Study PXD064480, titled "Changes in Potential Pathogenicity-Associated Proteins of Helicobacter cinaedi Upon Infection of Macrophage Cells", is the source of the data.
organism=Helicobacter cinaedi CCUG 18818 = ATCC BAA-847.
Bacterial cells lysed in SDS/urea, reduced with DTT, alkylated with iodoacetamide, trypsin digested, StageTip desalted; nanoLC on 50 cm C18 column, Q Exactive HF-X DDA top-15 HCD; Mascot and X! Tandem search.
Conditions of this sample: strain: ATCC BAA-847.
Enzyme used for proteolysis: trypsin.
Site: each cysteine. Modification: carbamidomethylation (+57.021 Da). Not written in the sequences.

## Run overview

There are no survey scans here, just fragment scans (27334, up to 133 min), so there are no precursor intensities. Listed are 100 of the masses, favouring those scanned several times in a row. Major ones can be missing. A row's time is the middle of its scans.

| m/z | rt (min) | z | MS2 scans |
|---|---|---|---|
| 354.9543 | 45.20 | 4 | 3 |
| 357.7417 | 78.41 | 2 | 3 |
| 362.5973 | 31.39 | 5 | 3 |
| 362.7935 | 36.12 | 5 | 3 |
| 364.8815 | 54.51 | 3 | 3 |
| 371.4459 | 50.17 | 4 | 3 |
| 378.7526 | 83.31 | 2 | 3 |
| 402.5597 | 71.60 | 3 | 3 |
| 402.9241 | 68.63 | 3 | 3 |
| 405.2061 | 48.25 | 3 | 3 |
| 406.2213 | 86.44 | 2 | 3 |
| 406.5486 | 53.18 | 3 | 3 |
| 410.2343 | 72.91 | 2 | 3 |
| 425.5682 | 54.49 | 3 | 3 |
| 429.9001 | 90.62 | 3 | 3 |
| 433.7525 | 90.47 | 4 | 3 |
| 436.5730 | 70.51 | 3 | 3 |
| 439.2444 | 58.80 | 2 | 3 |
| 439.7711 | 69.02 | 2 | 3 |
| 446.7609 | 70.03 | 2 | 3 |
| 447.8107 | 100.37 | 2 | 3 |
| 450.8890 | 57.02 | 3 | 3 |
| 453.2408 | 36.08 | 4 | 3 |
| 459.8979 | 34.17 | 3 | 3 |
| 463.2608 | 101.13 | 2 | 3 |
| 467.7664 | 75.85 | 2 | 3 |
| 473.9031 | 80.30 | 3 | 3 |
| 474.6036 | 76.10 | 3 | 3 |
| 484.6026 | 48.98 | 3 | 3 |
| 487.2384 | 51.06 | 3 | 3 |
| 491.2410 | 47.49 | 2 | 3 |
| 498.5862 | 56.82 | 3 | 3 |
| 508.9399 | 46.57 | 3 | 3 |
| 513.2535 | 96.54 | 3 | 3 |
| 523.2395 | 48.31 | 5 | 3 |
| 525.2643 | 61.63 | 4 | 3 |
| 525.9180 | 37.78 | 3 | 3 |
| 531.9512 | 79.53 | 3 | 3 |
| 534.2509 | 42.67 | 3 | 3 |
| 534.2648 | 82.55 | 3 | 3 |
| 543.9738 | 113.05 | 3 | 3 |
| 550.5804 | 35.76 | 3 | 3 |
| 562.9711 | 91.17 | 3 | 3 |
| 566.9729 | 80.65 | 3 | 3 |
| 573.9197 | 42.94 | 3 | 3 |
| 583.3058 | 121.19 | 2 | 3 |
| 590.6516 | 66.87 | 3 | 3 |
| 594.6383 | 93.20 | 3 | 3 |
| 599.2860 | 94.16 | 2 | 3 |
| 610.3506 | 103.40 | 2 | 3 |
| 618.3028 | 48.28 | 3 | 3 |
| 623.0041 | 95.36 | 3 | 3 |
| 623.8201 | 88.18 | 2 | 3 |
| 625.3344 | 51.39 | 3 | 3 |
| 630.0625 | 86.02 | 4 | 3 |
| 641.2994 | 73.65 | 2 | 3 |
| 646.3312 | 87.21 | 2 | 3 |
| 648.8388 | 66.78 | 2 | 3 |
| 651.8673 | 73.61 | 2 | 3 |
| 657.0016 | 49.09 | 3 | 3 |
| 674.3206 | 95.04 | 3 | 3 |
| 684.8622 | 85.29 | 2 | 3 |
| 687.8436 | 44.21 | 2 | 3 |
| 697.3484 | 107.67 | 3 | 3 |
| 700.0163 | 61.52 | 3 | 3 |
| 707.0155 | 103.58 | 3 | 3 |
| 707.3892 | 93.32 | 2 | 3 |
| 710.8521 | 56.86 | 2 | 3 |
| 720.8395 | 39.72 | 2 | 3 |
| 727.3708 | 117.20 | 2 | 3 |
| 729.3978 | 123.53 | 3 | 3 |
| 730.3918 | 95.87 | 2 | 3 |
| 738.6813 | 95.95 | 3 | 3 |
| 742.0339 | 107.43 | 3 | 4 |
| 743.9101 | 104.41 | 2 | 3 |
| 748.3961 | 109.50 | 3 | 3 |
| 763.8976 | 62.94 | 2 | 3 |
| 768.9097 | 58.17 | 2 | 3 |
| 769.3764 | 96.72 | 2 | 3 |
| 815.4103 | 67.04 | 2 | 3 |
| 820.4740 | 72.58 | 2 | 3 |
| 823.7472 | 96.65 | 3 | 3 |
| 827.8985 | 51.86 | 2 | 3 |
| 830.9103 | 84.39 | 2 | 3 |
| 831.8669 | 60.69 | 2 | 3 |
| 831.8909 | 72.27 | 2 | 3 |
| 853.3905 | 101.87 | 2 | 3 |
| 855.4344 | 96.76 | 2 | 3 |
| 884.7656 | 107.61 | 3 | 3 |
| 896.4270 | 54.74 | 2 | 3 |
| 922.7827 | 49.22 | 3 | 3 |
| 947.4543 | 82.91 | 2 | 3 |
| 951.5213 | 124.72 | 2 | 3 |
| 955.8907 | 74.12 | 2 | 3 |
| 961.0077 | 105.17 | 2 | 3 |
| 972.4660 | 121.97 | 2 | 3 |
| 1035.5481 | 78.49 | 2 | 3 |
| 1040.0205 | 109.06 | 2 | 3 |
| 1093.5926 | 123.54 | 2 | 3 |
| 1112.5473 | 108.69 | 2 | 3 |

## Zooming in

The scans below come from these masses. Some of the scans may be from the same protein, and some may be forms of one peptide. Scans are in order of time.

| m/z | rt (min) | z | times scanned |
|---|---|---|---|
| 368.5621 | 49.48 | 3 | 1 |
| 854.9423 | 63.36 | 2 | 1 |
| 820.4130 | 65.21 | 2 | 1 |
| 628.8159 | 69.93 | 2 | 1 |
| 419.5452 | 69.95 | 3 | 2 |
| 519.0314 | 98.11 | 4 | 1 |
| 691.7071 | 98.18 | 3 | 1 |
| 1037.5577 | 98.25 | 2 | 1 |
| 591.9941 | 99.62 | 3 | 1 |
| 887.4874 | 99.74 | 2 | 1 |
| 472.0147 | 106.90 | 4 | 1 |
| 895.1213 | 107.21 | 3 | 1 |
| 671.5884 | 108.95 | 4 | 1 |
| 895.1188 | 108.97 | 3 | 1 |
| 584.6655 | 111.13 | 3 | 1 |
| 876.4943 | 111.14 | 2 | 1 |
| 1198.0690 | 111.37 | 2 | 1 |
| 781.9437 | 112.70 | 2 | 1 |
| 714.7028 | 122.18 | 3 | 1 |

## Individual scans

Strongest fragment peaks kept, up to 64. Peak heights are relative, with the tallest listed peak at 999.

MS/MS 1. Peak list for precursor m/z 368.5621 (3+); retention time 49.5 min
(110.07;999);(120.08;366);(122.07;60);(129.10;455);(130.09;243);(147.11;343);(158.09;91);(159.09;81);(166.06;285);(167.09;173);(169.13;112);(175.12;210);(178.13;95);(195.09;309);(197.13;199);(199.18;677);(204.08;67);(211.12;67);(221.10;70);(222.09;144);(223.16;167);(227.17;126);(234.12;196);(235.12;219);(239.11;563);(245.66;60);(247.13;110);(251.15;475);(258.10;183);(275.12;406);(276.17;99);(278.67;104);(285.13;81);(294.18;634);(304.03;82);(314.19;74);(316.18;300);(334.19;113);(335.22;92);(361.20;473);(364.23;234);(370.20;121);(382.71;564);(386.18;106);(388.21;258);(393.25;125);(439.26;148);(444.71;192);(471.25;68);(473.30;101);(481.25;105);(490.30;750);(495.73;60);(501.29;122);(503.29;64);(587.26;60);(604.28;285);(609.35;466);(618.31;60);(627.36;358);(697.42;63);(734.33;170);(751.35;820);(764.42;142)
Peak identities:
147.11 y(1) +K
294.18 y(2) +F
393.25 y(3) +V
197.13 y(3)++
490.30 y(4) +P
245.66 y(4)++
627.36 y(5) +H
314.19 y(5)++
764.42 y(6) +H
382.71 y(6)++
439.26 y(7)++ +L
227.17 b(2) +IL
129.10 y(1)-H2O
130.09 y(1)-NH3
276.17 y(2)-H2O
199.18 a(2)
334.19 int HPV
364.23 int LLH
388.21 int LHH
471.25 int HHPV
501.29 int LLHH
110.07 H immonium
120.08 F immonium
ID: ILLHHPVFK
Posterior probability: 99%
Protein: N-acetyl-gamma-glutamyl-phosphate reductase (argC, A0AAI8QHR5)

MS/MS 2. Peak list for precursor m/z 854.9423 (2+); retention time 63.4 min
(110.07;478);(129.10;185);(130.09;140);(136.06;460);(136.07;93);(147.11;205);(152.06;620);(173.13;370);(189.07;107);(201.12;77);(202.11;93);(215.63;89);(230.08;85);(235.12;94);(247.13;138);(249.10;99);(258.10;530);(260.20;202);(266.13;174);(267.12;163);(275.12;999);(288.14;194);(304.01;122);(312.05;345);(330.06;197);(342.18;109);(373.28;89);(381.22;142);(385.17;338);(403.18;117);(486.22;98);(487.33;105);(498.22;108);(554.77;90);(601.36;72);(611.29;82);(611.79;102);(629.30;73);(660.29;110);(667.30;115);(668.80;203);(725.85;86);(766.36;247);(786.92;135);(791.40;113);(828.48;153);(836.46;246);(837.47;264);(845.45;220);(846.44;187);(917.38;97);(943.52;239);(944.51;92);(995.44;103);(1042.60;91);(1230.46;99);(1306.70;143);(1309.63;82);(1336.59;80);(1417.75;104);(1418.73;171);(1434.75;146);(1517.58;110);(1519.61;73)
Peak identities: no ion series assigned
ID: no reliable match

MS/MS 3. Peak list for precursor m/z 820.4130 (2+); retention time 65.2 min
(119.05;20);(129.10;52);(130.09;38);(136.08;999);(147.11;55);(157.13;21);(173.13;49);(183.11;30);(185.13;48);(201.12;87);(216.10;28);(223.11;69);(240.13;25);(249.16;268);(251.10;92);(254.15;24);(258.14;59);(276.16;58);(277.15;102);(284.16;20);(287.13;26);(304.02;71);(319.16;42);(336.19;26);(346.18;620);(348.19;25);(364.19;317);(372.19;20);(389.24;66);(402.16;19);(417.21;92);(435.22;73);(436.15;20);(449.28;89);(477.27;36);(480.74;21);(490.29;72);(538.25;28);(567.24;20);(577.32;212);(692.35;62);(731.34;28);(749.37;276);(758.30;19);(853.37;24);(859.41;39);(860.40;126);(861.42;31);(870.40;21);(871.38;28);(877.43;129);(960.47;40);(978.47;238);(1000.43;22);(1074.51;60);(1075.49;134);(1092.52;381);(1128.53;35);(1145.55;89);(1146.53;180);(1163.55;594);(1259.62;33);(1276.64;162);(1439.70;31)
Peak identities:
147.11 y(1) +K
276.16 y(2) +E
389.24 y(3) +L
490.29 y(4) +T
577.32 y(5) +S
692.35 y(6) +D
749.37 y(7) +G
877.43 y(8) +Q
978.47 y(9) +T
1092.52 y(10) +N
1163.55 y(11) +A
1276.64 y(12) +I
1439.70 y(13) +Y
201.12 b(2) +LS
364.19 b(3) +Y
477.27 b(4) +I
129.10 y(1)-H2O
130.09 y(1)-NH3
258.14 y(2)-H2O
859.41 y(8)-H2O
860.40 y(8)-NH3
960.47 y(9)-H2O
480.74 y(9)-H2O++
1074.51 y(10)-H2O
1075.49 y(10)-NH3
538.25 y(10)-NH3++
1145.55 y(11)-H2O
1146.53 y(11)-NH3
1259.62 y(12)-NH3
183.11 b(2)-H2O
346.18 b(3)-H2O
173.13 a(2)
336.19 a(3)
449.28 a(4)
157.13 int IA-CO
185.13 int IA
216.10 int NT
223.11 int SY-CO
249.16 int YI-CO
251.10 int SY
277.15 int YI
287.13 int ANT
348.19 int YIA
402.16 int TQGD
435.22 int SYIA
136.08 Y immonium
ID: LSYIANTQGDSTLEK
Posterior probability: 99%
Protein: N-acetyl-gamma-glutamyl-phosphate reductase (argC, A0AAI8QHR5)

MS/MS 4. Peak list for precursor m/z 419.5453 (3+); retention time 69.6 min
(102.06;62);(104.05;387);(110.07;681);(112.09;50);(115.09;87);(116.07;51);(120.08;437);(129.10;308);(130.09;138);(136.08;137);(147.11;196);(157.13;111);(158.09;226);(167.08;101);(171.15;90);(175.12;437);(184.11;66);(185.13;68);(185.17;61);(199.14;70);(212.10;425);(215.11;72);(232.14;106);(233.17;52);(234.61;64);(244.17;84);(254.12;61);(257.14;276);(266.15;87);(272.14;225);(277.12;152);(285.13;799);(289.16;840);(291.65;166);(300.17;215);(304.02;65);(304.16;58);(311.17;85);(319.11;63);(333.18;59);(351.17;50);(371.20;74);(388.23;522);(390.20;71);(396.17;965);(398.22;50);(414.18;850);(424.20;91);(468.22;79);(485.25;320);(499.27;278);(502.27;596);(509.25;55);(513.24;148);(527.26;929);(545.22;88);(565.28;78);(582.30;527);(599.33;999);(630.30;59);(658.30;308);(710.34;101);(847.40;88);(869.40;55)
Peak identities:
175.12 y(1) +R
232.14 y(2) +G
289.16 y(3) +G
388.23 y(4) +V
502.27 y(5) +N
599.33 y(6) +P
300.17 y(6)++
285.13 b(2) +HF
414.18 b(3) +E
527.26 b(4) +I
658.30 b(5) +M
869.40 b(7) +PN
158.09 y(1)-NH3
215.11 y(2)-NH3
272.14 y(3)-NH3
371.20 y(4)-NH3
485.25 y(5)-NH3
582.30 y(6)-NH3
291.65 y(6)-NH3++
396.17 b(3)-H2O
509.25 b(4)-H2O
257.14 a(2)
499.27 a(4)
630.30 a(5)
184.11 int PN-CO
212.10 int PN
277.12 int FE
311.17 int PNV
390.20 int FEI
102.06 E immonium
104.05 M immonium
110.07 H immonium
112.09 R-NH3 immonium
120.08 F immonium
ID: HFEIMPNVGGR
Posterior probability: 99%
Protein: Glucose-6-phosphate isomerase (pgi, A0AAI8MNU8)

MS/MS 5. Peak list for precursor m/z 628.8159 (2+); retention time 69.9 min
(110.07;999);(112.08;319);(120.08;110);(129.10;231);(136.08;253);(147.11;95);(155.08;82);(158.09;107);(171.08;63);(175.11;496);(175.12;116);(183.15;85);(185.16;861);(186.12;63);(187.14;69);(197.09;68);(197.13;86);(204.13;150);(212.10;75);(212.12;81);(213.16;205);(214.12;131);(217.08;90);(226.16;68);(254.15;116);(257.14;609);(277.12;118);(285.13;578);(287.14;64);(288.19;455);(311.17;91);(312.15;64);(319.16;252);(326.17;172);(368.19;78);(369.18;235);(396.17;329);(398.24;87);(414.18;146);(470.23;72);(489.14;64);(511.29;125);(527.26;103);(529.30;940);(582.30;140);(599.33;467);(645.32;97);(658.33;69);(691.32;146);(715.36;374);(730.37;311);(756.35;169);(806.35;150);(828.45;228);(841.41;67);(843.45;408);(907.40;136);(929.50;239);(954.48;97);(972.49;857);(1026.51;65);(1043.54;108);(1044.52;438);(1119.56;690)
The same neutral mass as scan 4, in a different charge state and at about the same time. Recurring here: that scan's b(2), b(3), b(4), y(1) and y(6).
Peak identities:
175.12 y(1) +R
599.33 y(6)
730.37 y(7) +M
843.45 y(8) +I
972.49 y(9) +E
1119.56 y(10) +F
285.13 b(2) +HF
414.18 b(3) +E
527.26 b(4) +I
158.09 y(1)-NH3
582.30 y(6)-NH3
954.48 y(9)-H2O
396.17 b(3)-H2O
369.18 b(6)-H2O++
257.14 a(2)
186.12 int NV-CO
212.10 int PN
214.12 int NV
277.12 int FE
311.17 int PNV
368.19 int PNVG
110.07 H immonium
120.08 F immonium
ID: HFEIMPNVGGR
Posterior probability: 99%
Protein: Glucose-6-phosphate isomerase (pgi, A0AAI8MNU8)

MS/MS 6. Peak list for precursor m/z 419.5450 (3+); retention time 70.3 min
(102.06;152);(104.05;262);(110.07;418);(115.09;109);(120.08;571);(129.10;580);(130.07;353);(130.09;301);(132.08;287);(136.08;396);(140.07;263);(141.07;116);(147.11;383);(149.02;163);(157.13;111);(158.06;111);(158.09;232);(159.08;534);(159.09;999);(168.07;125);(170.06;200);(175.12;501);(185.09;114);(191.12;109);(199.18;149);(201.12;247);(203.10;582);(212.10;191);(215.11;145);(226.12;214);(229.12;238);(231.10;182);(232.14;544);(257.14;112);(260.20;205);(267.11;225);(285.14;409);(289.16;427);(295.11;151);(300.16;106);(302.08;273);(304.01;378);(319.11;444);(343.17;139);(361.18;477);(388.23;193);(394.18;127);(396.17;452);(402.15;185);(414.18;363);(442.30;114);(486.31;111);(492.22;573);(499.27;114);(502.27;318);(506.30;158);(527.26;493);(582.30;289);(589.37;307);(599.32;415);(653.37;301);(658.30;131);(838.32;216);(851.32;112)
The same precursor as scan 4. Shared peaks include scan 4's b(5), y(1), y(2), y(3), y(4), y(5), y(6) and y(6)++.
Peak identities:
175.12 y(1) +R
232.14 y(2) +G
289.16 y(3) +G
388.23 y(4) +V
502.27 y(5) +N
599.32 y(6) +P
300.16 y(6)++
285.14 b(2) +HF
414.18 b(3) +E
527.26 b(4) +I
658.30 b(5) +M
158.09 y(1)-NH3
215.11 y(2)-NH3
582.30 y(6)-NH3
396.17 b(3)-H2O
257.14 a(2)
499.27 a(4)
102.06 E immonium
104.05 M immonium
110.07 H immonium
120.08 F immonium
ID: HFEIMPNVGGR
Posterior probability: 99%
Protein: Glucose-6-phosphate isomerase (pgi, A0AAI8MNU8)

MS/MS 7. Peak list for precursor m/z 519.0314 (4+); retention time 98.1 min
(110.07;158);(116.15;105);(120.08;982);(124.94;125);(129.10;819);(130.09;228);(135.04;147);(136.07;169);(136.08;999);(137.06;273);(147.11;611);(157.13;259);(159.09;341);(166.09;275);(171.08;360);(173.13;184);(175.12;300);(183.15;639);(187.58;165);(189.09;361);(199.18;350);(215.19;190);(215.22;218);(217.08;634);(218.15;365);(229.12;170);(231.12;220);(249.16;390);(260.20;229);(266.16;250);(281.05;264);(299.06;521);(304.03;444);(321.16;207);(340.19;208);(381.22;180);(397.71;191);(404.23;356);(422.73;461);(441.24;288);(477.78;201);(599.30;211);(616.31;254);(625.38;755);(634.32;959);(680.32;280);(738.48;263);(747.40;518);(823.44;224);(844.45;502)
Peak identities:
147.11 y(1) +K
218.15 y(2) +A
404.23 y(3) +W
634.32 y(5) +ET
747.40 y(6) +L
844.45 y(7) +P
422.73 y(7)++
266.16 b(2) +KH
625.38 b(5) +LFV
738.48 b(6) +I
477.78 b(8)++ +TD
129.10 y(1)-H2O
130.09 y(1)-NH3
616.31 y(5)-H2O
171.08 int TS-H2O
189.09 int TS
217.08 int TD
340.19 int PLE
441.24 int PLET
110.07 H immonium
120.08 F immonium
159.09 W immonium
ID: KHLFVITDTSSPLETWAK
Posterior probability: 99%
Protein: Glucose-6-phosphate isomerase (pgi, A0AAI8MNU8)

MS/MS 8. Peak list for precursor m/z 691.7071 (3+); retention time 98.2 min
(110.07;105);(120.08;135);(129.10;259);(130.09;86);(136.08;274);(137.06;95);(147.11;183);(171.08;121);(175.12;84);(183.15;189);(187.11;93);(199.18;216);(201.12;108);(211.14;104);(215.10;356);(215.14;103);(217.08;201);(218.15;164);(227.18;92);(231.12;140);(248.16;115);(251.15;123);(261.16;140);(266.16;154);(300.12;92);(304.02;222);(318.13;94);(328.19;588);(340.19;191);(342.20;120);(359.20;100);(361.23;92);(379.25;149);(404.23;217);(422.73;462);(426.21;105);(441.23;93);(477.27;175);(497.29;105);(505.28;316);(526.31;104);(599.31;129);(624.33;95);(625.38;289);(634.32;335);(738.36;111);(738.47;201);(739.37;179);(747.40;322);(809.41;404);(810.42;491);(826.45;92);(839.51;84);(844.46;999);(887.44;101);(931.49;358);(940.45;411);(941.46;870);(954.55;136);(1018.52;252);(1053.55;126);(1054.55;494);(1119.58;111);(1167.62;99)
The same neutral mass as scan 7, in a different charge state and at about the same time. Recurring here: that scan's b(6), y(1), y(2), y(3), y(5), y(6), y(7) and y(7)++.
Peak identities:
147.11 y(1) +K
218.15 y(2) +A
404.23 y(3) +W
505.28 y(4) +T
634.32 y(5) +E
747.40 y(6) +L
844.46 y(7) +P
422.73 y(7)++
931.49 y(8) +S
1018.52 y(9) +S
1119.58 y(10) +T
266.16 b(2) +KH
379.25 b(3) +L
526.31 b(4) +F
625.38 b(5) +V
738.47 b(6) +I
839.51 b(7) +T
954.55 b(8) +D
129.10 y(1)-H2O
130.09 y(1)-NH3
201.12 y(2)-NH3
826.45 y(7)-H2O
361.23 b(3)-H2O
183.15 int PL-CO
211.14 int PL
215.14 int IT
217.08 int TD
251.15 int HL
261.16 int LF
300.12 int TDT-H2O
318.13 int TDT
340.19 int PLE
441.23 int PLET
497.29 int HLFV
110.07 H immonium
120.08 F immonium
ID: KHLFVITDTSSPLETWAK
Posterior probability: 99%
Protein: Glucose-6-phosphate isomerase (pgi, A0AAI8MNU8)
Another precursor seems to contribute: VDIIMANFTQTK/2 at m/z 690.86, with b(2) 215.10, y(2) 248.16, b(3) 328.19, y(4) 477.27, y(5) 624.33, y(7) 809.41, y(8) 940.45, y(9) 1053.55

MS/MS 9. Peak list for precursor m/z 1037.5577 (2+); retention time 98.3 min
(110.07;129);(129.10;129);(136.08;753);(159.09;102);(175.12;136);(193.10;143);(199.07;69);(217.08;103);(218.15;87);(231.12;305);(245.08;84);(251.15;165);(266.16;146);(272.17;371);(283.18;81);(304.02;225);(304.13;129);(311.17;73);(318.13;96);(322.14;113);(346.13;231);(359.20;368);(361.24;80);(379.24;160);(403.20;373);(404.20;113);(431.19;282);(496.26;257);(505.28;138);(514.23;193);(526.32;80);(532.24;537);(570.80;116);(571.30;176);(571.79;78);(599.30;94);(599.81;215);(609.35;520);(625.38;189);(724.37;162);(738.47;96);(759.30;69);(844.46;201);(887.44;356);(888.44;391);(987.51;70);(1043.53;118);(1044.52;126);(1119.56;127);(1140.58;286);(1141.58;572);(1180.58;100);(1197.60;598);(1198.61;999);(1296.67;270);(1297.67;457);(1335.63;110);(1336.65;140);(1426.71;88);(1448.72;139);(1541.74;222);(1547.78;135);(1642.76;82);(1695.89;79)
Peak identities:
218.15 y(2) +AK
505.28 y(4) +TW
844.46 y(7) +PLE
1119.56 y(10) +TSS
1335.63 y(12) +TD
1448.72 y(13) +I
1547.78 y(14) +V
266.16 b(2) +KH
379.24 b(3) +L
526.32 b(4) +F
625.38 b(5) +V
738.47 b(6) +I
129.10 y(1)-H2O
361.24 b(3)-H2O
110.07 H immonium
159.09 W immonium
ID: KHLFVITDTSSPLETWAK via the M+1 peak
Posterior probability: 90%
Protein: Glucose-6-phosphate isomerase (pgi, A0AAI8MNU8)

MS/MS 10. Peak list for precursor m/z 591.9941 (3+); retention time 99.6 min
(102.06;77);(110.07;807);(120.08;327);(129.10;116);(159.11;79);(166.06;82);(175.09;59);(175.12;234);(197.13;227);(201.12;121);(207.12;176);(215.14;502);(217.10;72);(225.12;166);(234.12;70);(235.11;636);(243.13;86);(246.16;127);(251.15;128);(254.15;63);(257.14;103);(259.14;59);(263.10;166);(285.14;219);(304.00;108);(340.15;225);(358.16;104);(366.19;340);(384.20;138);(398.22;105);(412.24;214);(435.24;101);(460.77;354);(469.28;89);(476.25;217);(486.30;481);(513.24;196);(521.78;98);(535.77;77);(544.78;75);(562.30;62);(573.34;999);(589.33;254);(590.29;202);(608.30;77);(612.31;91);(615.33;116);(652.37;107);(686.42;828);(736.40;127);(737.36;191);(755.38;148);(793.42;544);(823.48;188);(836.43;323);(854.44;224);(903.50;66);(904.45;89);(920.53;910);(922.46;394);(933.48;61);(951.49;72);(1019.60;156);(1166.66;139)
Peak identities:
175.12 y(1) +R
486.30 y(4) +PIT
573.34 y(5) +S
686.42 y(6) +L
823.48 y(7) +H
412.24 y(7)++
920.53 y(8) +P
460.77 y(8)++
1019.60 y(9) +V
1166.66 y(10) +F
652.37 y(11)++ +H
243.13 b(2) +EL
358.16 b(3) +D
608.30 b(5) +IH
755.38 b(6) +F
854.44 b(7) +V
951.49 b(8) +P
476.25 b(8)++
544.78 b(9)++ +H
259.14 y(2)-NH3
903.50 y(8)-NH3
225.12 b(2)-H2O
340.15 b(3)-H2O
590.29 b(5)-H2O
737.36 b(6)-H2O
836.43 b(7)-H2O
933.48 b(8)-H2O
535.77 b(9)-H2O++
102.06 a(1)
215.14 a(2)
197.13 int VP
201.12 int LS
251.15 int IH
257.14 int HF-CO
285.14 int HF
384.20 int HFV
398.22 int IHF
513.24 int DIHF
110.07 H immonium
120.08 F immonium
ID: ELDIHFVPHLSPITR
Posterior probability: 99%
Protein: N-acetyl-gamma-glutamyl-phosphate reductase (argC, A0AAI8QHR5)

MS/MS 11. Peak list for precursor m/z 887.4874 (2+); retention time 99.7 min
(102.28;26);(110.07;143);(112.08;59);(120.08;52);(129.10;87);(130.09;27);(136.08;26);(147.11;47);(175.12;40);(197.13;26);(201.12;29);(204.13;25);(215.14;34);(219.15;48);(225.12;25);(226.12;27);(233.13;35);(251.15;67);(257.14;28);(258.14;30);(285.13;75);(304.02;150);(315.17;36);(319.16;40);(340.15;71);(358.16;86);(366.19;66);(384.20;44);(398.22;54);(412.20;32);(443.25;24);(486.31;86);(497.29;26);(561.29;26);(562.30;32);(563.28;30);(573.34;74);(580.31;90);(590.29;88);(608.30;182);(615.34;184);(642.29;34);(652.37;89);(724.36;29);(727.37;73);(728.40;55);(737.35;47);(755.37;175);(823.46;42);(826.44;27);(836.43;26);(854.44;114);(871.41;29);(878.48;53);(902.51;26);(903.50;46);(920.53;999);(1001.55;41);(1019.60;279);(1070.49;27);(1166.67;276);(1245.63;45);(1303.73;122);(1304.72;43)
Same neutral mass as scan 10, at another charge and at about the same time. Shared peaks include scan 10's b(7), y(1), y(4), y(5), y(8), y(9), y(10) and y(11)++.
Peak identities:
175.12 y(1) +R
486.31 y(4) +PIT
573.34 y(5) +S
920.53 y(8) +PHL
1019.60 y(9) +V
1166.67 y(10) +F
1303.73 y(11) +H
652.37 y(11)++
358.16 b(3) +ELD
608.30 b(5) +IH
755.37 b(6) +F
854.44 b(7) +V
902.51 y(8)-H2O
903.50 y(8)-NH3
225.12 b(2)-H2O
340.15 b(3)-H2O
590.29 b(5)-H2O
737.35 b(6)-H2O
836.43 b(7)-H2O
215.14 a(2)
580.31 a(5)
727.37 a(6)
826.44 a(7)
878.48 precursor-H2O++
197.13 int VP
201.12 int LS
251.15 int IH
257.14 int HF-CO
285.13 int HF
398.22 int IHF
497.29 int IHFV
110.07 H immonium
120.08 F immonium
ID: ELDIHFVPHLSPITR
Posterior probability: 99%
Protein: N-acetyl-gamma-glutamyl-phosphate reductase (argC, A0AAI8QHR5)

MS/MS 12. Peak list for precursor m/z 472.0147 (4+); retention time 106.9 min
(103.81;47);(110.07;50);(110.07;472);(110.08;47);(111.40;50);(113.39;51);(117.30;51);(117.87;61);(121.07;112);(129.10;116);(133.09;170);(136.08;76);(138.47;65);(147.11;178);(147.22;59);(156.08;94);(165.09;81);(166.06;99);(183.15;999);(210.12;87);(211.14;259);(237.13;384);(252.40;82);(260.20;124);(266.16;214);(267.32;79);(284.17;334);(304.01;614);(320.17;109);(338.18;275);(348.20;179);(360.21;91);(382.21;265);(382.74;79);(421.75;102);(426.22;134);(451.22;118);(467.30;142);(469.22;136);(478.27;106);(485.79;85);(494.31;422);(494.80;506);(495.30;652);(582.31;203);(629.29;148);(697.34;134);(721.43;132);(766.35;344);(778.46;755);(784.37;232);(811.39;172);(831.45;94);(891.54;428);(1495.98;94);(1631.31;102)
Peak identities:
147.11 y(1) +K
284.17 y(2) +H
494.31 y(4) +PI
721.43 y(6) +NL
778.46 y(7) +G
891.54 y(8) +L
494.80 y(9)++ +P
237.13 b(2) +VH
338.18 b(3) +T
469.22 b(4) +M
582.31 b(5) +L
697.34 b(6) +D
784.37 b(7) +S
129.10 y(1)-H2O
266.16 y(2)-H2O
110.07 b(2)-H2O++
320.17 b(3)-H2O
451.22 b(4)-H2O
766.35 b(7)-H2O
183.15 int LP-CO
211.14 int LP
348.20 int PIH
382.21 int PLGN
110.07 H immonium
ID: VHTMLDSLPLGNLPIHK
Posterior probability: 99%
Protein: N-acetyl-gamma-glutamyl-phosphate reductase (argC, A0AAI8QHR5)

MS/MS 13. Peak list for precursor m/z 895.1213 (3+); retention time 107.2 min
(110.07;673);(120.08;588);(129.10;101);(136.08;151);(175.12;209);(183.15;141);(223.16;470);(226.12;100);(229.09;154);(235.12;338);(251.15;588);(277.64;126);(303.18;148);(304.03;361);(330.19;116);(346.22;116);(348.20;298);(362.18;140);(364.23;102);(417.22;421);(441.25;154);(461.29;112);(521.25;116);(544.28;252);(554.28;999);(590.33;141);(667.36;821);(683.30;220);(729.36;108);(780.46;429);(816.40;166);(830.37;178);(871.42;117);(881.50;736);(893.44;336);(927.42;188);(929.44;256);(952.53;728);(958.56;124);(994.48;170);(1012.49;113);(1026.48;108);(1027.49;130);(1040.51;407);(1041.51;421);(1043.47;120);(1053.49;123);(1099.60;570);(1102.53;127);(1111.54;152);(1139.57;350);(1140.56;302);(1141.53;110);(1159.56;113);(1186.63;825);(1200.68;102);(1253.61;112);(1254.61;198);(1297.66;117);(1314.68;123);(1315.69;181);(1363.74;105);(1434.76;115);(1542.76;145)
Peak identities:
175.12 y(1) +R
303.18 y(2) +Q
417.22 y(3) +N
554.28 y(4) +H
277.64 y(4)++
667.36 y(5) +L
881.50 y(7) +TL
441.25 y(7)++
952.53 y(8) +A
1099.60 y(9) +F
1186.63 y(10) +S
1542.76 y(13) +NNQ
348.20 b(3) +IPH
461.29 b(4) +L
590.33 b(5) +E
893.44 b(8) +STD
1040.51 b(9) +F
1139.57 b(10) +V
1253.61 b(11) +N
1297.66 y(11)-NH3
994.48 y(17)-NH3++
330.19 b(3)-H2O
183.15 a(2)
223.16 int HL-CO
229.09 int NN
235.12 int PH
251.15 int HL
364.23 int LLH
110.07 H immonium
120.08 F immonium
1041.51 b(9) isotope
1254.61 b(11) isotope
ID: IPHLESTDFVNNQSFATLLHNQR via the M+2 peak
Posterior probability: 98%
Protein: Glucose-6-phosphate isomerase (pgi, A0AAI8MNU8)

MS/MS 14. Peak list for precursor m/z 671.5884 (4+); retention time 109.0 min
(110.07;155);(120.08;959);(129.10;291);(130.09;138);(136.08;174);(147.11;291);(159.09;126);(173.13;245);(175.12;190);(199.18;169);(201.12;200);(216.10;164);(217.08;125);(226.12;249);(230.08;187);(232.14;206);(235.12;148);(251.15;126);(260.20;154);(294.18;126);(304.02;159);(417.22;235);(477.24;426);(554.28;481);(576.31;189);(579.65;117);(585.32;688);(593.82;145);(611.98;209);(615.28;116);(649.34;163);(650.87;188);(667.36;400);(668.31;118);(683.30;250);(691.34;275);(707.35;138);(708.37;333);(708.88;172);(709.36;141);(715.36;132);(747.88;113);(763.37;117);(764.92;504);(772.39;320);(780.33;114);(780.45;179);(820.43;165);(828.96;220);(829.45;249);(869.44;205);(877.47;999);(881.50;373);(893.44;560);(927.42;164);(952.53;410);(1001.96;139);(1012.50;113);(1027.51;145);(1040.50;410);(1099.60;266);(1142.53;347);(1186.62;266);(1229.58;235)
Peak identities:
175.12 y(1) +R
417.22 y(3) +NQ
554.28 y(4) +H
667.36 y(5) +L
780.45 y(6) +L
881.50 y(7) +T
952.53 y(8) +A
1099.60 y(9) +F
1186.62 y(10) +S
593.82 y(10)++
715.36 y(12)++ +N[Deamidated]Q
477.24 y(12)+++
772.39 y(13)++ +N
893.44 b(8)
1040.50 b(9) +F
649.34 y(11)-NH3++
763.37 y(13)-H2O++
216.10 int QS
217.08 int ES
230.08 int NN[Deamidated]
235.12 int PH
251.15 int HL
110.07 H immonium
120.08 F immonium
ID: IPHLESTDFVNN[Deamidated]QSFATLLHNQR via the M+1 peak
Posterior probability: 70%
Close rivals: IPHLESTDFVNNQ[Deamidated]SFATLLHNQR via the M+1 peak (15%)
Protein: Glucose-6-phosphate isomerase (pgi, A0AAI8MNU8)

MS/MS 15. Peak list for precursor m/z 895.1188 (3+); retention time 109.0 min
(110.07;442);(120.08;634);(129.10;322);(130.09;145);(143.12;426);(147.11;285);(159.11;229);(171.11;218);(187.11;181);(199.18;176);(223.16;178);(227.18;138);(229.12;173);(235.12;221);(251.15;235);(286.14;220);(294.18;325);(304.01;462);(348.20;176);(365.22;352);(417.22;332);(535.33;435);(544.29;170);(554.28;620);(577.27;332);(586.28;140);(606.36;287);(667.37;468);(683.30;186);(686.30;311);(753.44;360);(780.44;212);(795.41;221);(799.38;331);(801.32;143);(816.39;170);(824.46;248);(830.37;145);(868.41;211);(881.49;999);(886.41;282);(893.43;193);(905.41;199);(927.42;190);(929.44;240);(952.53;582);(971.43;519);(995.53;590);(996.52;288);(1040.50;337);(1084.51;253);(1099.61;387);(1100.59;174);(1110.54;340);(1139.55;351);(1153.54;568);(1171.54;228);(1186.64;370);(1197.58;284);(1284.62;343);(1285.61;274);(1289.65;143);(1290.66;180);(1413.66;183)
Peak identities:
417.22 y(3) +NQR
554.28 y(4) +H
667.37 y(5) +L
780.44 y(6) +L
881.49 y(7) +T
952.53 y(8) +A
1099.61 y(9) +F
1186.64 y(10) +S
1284.62 y(22)++
348.20 b(3) +IPH
893.43 b(8)
1040.50 b(9) +F
1139.55 b(10) +V
110.07 H immonium
120.08 F immonium
ID: IPHLESTDFVNNQSFATLLHNQR via the M+2 peak
Posterior probability: 80%
Close rivals: IPHLESTDFVN[Deamidated]NQSFATLLHNQR via the M+1 peak (10%); IPHLESTDFVNN[Deamidated]QSFATLLHNQR via the M+1 peak (5%)
Either deamidation, or the instrument picked a heavier isotope.
Protein: Glucose-6-phosphate isomerase (pgi, A0AAI8MNU8)

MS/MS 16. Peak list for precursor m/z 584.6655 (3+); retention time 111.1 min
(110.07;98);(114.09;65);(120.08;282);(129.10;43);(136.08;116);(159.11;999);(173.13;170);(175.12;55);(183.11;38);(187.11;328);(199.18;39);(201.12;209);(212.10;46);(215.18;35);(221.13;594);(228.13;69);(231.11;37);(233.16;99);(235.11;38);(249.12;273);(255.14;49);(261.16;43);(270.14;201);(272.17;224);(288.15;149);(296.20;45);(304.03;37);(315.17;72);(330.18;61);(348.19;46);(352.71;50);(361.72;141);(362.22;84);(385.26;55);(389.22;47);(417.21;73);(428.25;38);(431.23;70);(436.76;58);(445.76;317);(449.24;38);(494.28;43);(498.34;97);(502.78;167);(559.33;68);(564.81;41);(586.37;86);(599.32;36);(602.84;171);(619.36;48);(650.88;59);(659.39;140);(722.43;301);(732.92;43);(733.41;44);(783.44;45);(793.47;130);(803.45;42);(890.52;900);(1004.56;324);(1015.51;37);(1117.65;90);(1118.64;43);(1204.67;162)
Peak identities:
175.12 y(1) +R
272.17 y(2) +P
385.26 y(3) +I
498.34 y(4) +L
722.43 y(6) +HS
361.72 y(6)++
793.47 y(7) +A
890.52 y(8) +P
445.76 y(8)++
1004.56 y(9) +N
502.78 y(9)++
1117.65 y(10) +L
559.33 y(10)++
1204.67 y(11) +S
602.84 y(11)++
659.39 y(12)++ +L
732.92 y(13)++ +F
783.44 y(14)++ +T
187.11 b(2) +SV
288.15 b(3) +T
255.14 y(2)-NH3
352.71 y(6)-H2O++
436.76 y(8)-H2O++
494.28 y(9)-NH3++
650.88 y(12)-NH3++
270.14 b(3)-H2O
417.21 b(4)-H2O
159.11 a(2)
173.13 int VT-CO
183.11 int VT-H2O
201.12 int VT
212.10 int NP
221.13 int TF-CO
228.13 int LN
231.11 int TF-H2O
233.16 int FL-CO
249.12 int TF
261.16 int FL
315.17 int SLN
330.18 int VTF-H2O
348.19 int VTF
428.25 int LSLN
449.24 int TFLS
619.36 int PAHSLI
110.07 H immonium
120.08 F immonium
ID: SVTFLSLNPAHSLIPR
Posterior probability: 99%
Protein: Glucose-6-phosphate isomerase (pgi, A0AAI8MNU8)

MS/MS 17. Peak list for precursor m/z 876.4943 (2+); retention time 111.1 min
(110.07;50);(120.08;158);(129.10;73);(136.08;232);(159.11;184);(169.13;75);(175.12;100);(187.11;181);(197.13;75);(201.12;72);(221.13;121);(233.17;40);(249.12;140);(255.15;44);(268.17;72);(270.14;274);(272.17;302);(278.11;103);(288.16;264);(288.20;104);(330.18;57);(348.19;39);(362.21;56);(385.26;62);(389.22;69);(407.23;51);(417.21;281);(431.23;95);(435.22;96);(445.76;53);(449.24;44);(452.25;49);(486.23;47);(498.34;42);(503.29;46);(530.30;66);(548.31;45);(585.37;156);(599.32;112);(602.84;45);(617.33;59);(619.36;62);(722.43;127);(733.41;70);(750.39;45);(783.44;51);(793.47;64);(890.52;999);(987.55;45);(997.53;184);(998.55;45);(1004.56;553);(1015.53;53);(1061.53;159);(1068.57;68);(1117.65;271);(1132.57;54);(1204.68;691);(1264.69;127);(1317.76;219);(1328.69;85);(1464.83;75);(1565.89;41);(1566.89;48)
The same neutral mass as scan 16, in a different charge state and at about the same time. The peaks in common include that scan's y(7), y(8), y(8)++, y(9), y(10), y(11), y(11)++ and y(14)++.
Peak identities:
175.12 y(1) +R
272.17 y(2) +P
385.26 y(3) +I
498.34 y(4) +L
585.37 y(5) +S
722.43 y(6) +H
793.47 y(7) +A
890.52 y(8) +P
445.76 y(8)++
1004.56 y(9) +N
1117.65 y(10) +L
1204.68 y(11) +S
602.84 y(11)++
1317.76 y(12) +L
1464.83 y(13) +F
1565.89 y(14) +T
783.44 y(14)++
187.11 b(2) +SV
288.16 b(3) +T
435.22 b(4) +F
548.31 b(5) +L
255.15 y(2)-NH3
270.14 b(3)-H2O
417.21 b(4)-H2O
530.30 b(5)-H2O
617.33 b(6)-H2O
159.11 a(2)
407.23 a(4)
201.12 int VT
221.13 int TF-CO
249.12 int TF
330.18 int VTF-H2O
348.19 int VTF
362.21 int TFL
449.24 int TFLS
619.36 int PAHSLI
110.07 H immonium
120.08 F immonium
1566.89 y(14) isotope
ID: SVTFLSLNPAHSLIPR
Posterior probability: 99%
Protein: Glucose-6-phosphate isomerase (pgi, A0AAI8MNU8)

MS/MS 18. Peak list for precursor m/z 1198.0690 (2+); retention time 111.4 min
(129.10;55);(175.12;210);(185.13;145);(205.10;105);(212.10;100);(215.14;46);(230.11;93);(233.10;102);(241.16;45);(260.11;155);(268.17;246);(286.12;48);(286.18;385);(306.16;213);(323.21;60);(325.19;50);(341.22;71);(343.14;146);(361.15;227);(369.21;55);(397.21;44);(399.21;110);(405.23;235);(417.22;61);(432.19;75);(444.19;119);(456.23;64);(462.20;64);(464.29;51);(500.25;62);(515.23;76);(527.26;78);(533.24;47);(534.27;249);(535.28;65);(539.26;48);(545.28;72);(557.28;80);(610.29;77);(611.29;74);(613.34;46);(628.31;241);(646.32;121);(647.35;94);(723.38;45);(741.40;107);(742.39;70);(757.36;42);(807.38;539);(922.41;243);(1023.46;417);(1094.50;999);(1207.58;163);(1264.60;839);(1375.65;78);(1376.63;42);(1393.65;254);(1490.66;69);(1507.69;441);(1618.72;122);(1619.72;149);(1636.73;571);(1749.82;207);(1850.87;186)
Peak identities:
175.12 y(1) +R
306.16 y(2) +M
405.23 y(3) +V
534.27 y(4) +E
807.38 y(6) +CI
922.41 y(7) +D
1023.46 y(8) +T
1094.50 y(9) +A
1207.58 y(10) +I
1264.60 y(11) +G
1393.65 y(12) +E
1507.69 y(13) +N
1636.73 y(14) +E
1749.82 y(15) +I
1850.87 y(16) +T
185.13 b(2) +LA
286.18 b(3) +T
417.22 b(4) +M
545.28 b(5) +Q
646.32 b(6) +T
1376.63 y(12)-NH3
1490.66 y(13)-NH3
1618.72 y(14)-H2O
268.17 b(3)-H2O
399.21 b(4)-H2O
527.26 b(5)-H2O
628.31 b(6)-H2O
741.40 b(7)-H2O
205.10 int TM-CO
212.10 int QT-H2O
215.14 int TI
230.11 int QT
233.10 int TM
260.11 int MQ
343.14 int TMQ-H2O
361.15 int TMQ
432.19 int ATMQ
462.20 int TMQT
1619.72 y(14)-H2O isotope
ID: LATMQTIENEGIATDCIEVMR
Posterior probability: 99%
Protein: Glucose-6-phosphate isomerase (pgi, A0AAI8MNU8)

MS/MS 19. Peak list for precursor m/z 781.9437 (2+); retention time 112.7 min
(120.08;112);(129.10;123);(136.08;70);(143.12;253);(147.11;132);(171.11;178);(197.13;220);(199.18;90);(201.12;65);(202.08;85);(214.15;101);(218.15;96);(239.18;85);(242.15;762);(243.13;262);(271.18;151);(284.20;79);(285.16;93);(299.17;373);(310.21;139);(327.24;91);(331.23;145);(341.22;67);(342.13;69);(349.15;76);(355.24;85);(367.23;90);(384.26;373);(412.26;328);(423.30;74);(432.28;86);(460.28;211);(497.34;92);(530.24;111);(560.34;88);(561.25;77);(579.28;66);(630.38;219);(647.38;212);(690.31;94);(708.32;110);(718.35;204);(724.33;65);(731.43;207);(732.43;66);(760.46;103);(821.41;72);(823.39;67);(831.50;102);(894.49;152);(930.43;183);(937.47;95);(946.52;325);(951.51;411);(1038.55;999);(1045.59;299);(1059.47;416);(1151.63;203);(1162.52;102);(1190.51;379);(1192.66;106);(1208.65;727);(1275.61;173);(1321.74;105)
Peak identities:
147.11 y(1) +K
218.15 y(2) +A
331.23 y(3) +L
460.28 y(4) +E
630.38 y(6) +GL
731.43 y(7) +T
894.49 y(8) +Y
951.51 y(9) +G
1038.55 y(10) +S
1151.63 y(11) +I
1208.65 y(12) +G
1321.74 y(13) +I
242.15 b(3) +AGI
355.24 b(4) +I
412.26 b(5) +G
129.10 y(1)-H2O
201.12 y(2)-NH3
214.15 a(3)
327.24 a(4)
384.26 a(5)
143.12 int GI-CO
171.11 int GI
243.13 int LE
284.20 int GII
341.22 int GIIG
136.08 Y immonium
ID: AGIIGISGYTGLELAK
Posterior probability: 99%
Protein: N-acetyl-gamma-glutamyl-phosphate reductase (argC, A0AAI8QHR5)

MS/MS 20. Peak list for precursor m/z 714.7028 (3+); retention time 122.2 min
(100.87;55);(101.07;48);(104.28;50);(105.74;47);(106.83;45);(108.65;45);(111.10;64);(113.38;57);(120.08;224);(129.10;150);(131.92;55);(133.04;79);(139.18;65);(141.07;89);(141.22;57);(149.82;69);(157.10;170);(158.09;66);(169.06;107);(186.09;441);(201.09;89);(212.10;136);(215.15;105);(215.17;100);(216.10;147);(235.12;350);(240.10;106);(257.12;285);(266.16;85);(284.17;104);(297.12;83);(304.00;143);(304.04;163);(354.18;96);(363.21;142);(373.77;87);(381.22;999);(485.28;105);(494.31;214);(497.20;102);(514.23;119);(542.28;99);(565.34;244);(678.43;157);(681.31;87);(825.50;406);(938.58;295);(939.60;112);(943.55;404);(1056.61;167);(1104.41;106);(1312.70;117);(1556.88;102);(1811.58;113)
Peak identities:
284.17 y(2) +HK
381.22 y(3) +P
494.31 y(4) +L
565.34 y(5) +A
678.43 y(6) +L
825.50 y(7) +F
938.58 y(8) +L
1312.70 y(11) +CDV
186.09 b(2) +AN
257.12 b(3) +A
514.23 b(5) +QE
129.10 y(1)-H2O
266.16 y(2)-H2O
363.21 y(3)-H2O
169.06 b(2)-NH3
240.10 b(3)-NH3
497.20 b(5)-NH3
681.31 b(7)-NH3
158.09 a(2)
201.09 int EA
235.12 int PH
101.07 Q immonium
120.08 F immonium
133.04 C(cam) immonium
ID: ANAQEALMCDVLFLALPHK via the M+1 peak
Posterior probability: 99%
Protein: N-acetyl-gamma-glutamyl-phosphate reductase (argC, A0AAI8QHR5)

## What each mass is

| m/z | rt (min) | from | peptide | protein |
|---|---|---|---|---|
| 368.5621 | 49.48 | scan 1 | ILLHHPVFK | argC |
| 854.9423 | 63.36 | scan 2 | no label | - |
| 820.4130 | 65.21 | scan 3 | LSYIANTQGDSTLEK | argC |
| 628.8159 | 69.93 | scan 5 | HFEIMPNVGGR | pgi |
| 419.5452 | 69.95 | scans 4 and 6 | HFEIMPNVGGR | pgi |
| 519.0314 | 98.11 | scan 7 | KHLFVITDTSSPLETWAK | pgi |
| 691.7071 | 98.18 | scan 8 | KHLFVITDTSSPLETWAK | pgi |
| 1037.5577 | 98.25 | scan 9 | KHLFVITDTSSPLETWAK via the M+1 peak | pgi |
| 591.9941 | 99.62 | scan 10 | ELDIHFVPHLSPITR | argC |
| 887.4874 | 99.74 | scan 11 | ELDIHFVPHLSPITR | argC |
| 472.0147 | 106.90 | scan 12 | VHTMLDSLPLGNLPIHK | argC |
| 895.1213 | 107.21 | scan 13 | IPHLESTDFVNNQSFATLLHNQR via the M+2 peak | pgi |
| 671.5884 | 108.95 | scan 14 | IPHLESTDFVNN[Deamidated]QSFATLLHNQR via the M+1 peak (uncertain) | pgi |
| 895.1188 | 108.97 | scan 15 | IPHLESTDFVNNQSFATLLHNQR via the M+2 peak (uncertain) | pgi |
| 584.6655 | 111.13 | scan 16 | SVTFLSLNPAHSLIPR | pgi |
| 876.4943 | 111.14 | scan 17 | SVTFLSLNPAHSLIPR | pgi |
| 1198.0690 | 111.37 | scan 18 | LATMQTIENEGIATDCIEVMR | pgi |
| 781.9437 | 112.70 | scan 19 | AGIIGISGYTGLELAK | argC |
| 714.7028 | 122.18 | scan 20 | ANAQEALMCDVLFLALPHK via the M+1 peak | argC |

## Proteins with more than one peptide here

- Scans 1, 3, 10, 11, 12, 19 and 20: 6 peptides of N-acetyl-gamma-glutamyl-phosphate reductase (argC, A0AAI8QHR5). These scans cover residues 6-81 and 231-245 of its 348 residues.
- Scans 4, 5, 6, 7, 8, 9, 13, 14, 15, 16, 17 and 18: 5 peptides of Glucose-6-phosphate isomerase (pgi, A0AAI8MNU8). These scans cover residues 163-180, 186-196, 316-331 and 337-380 of its 427 residues.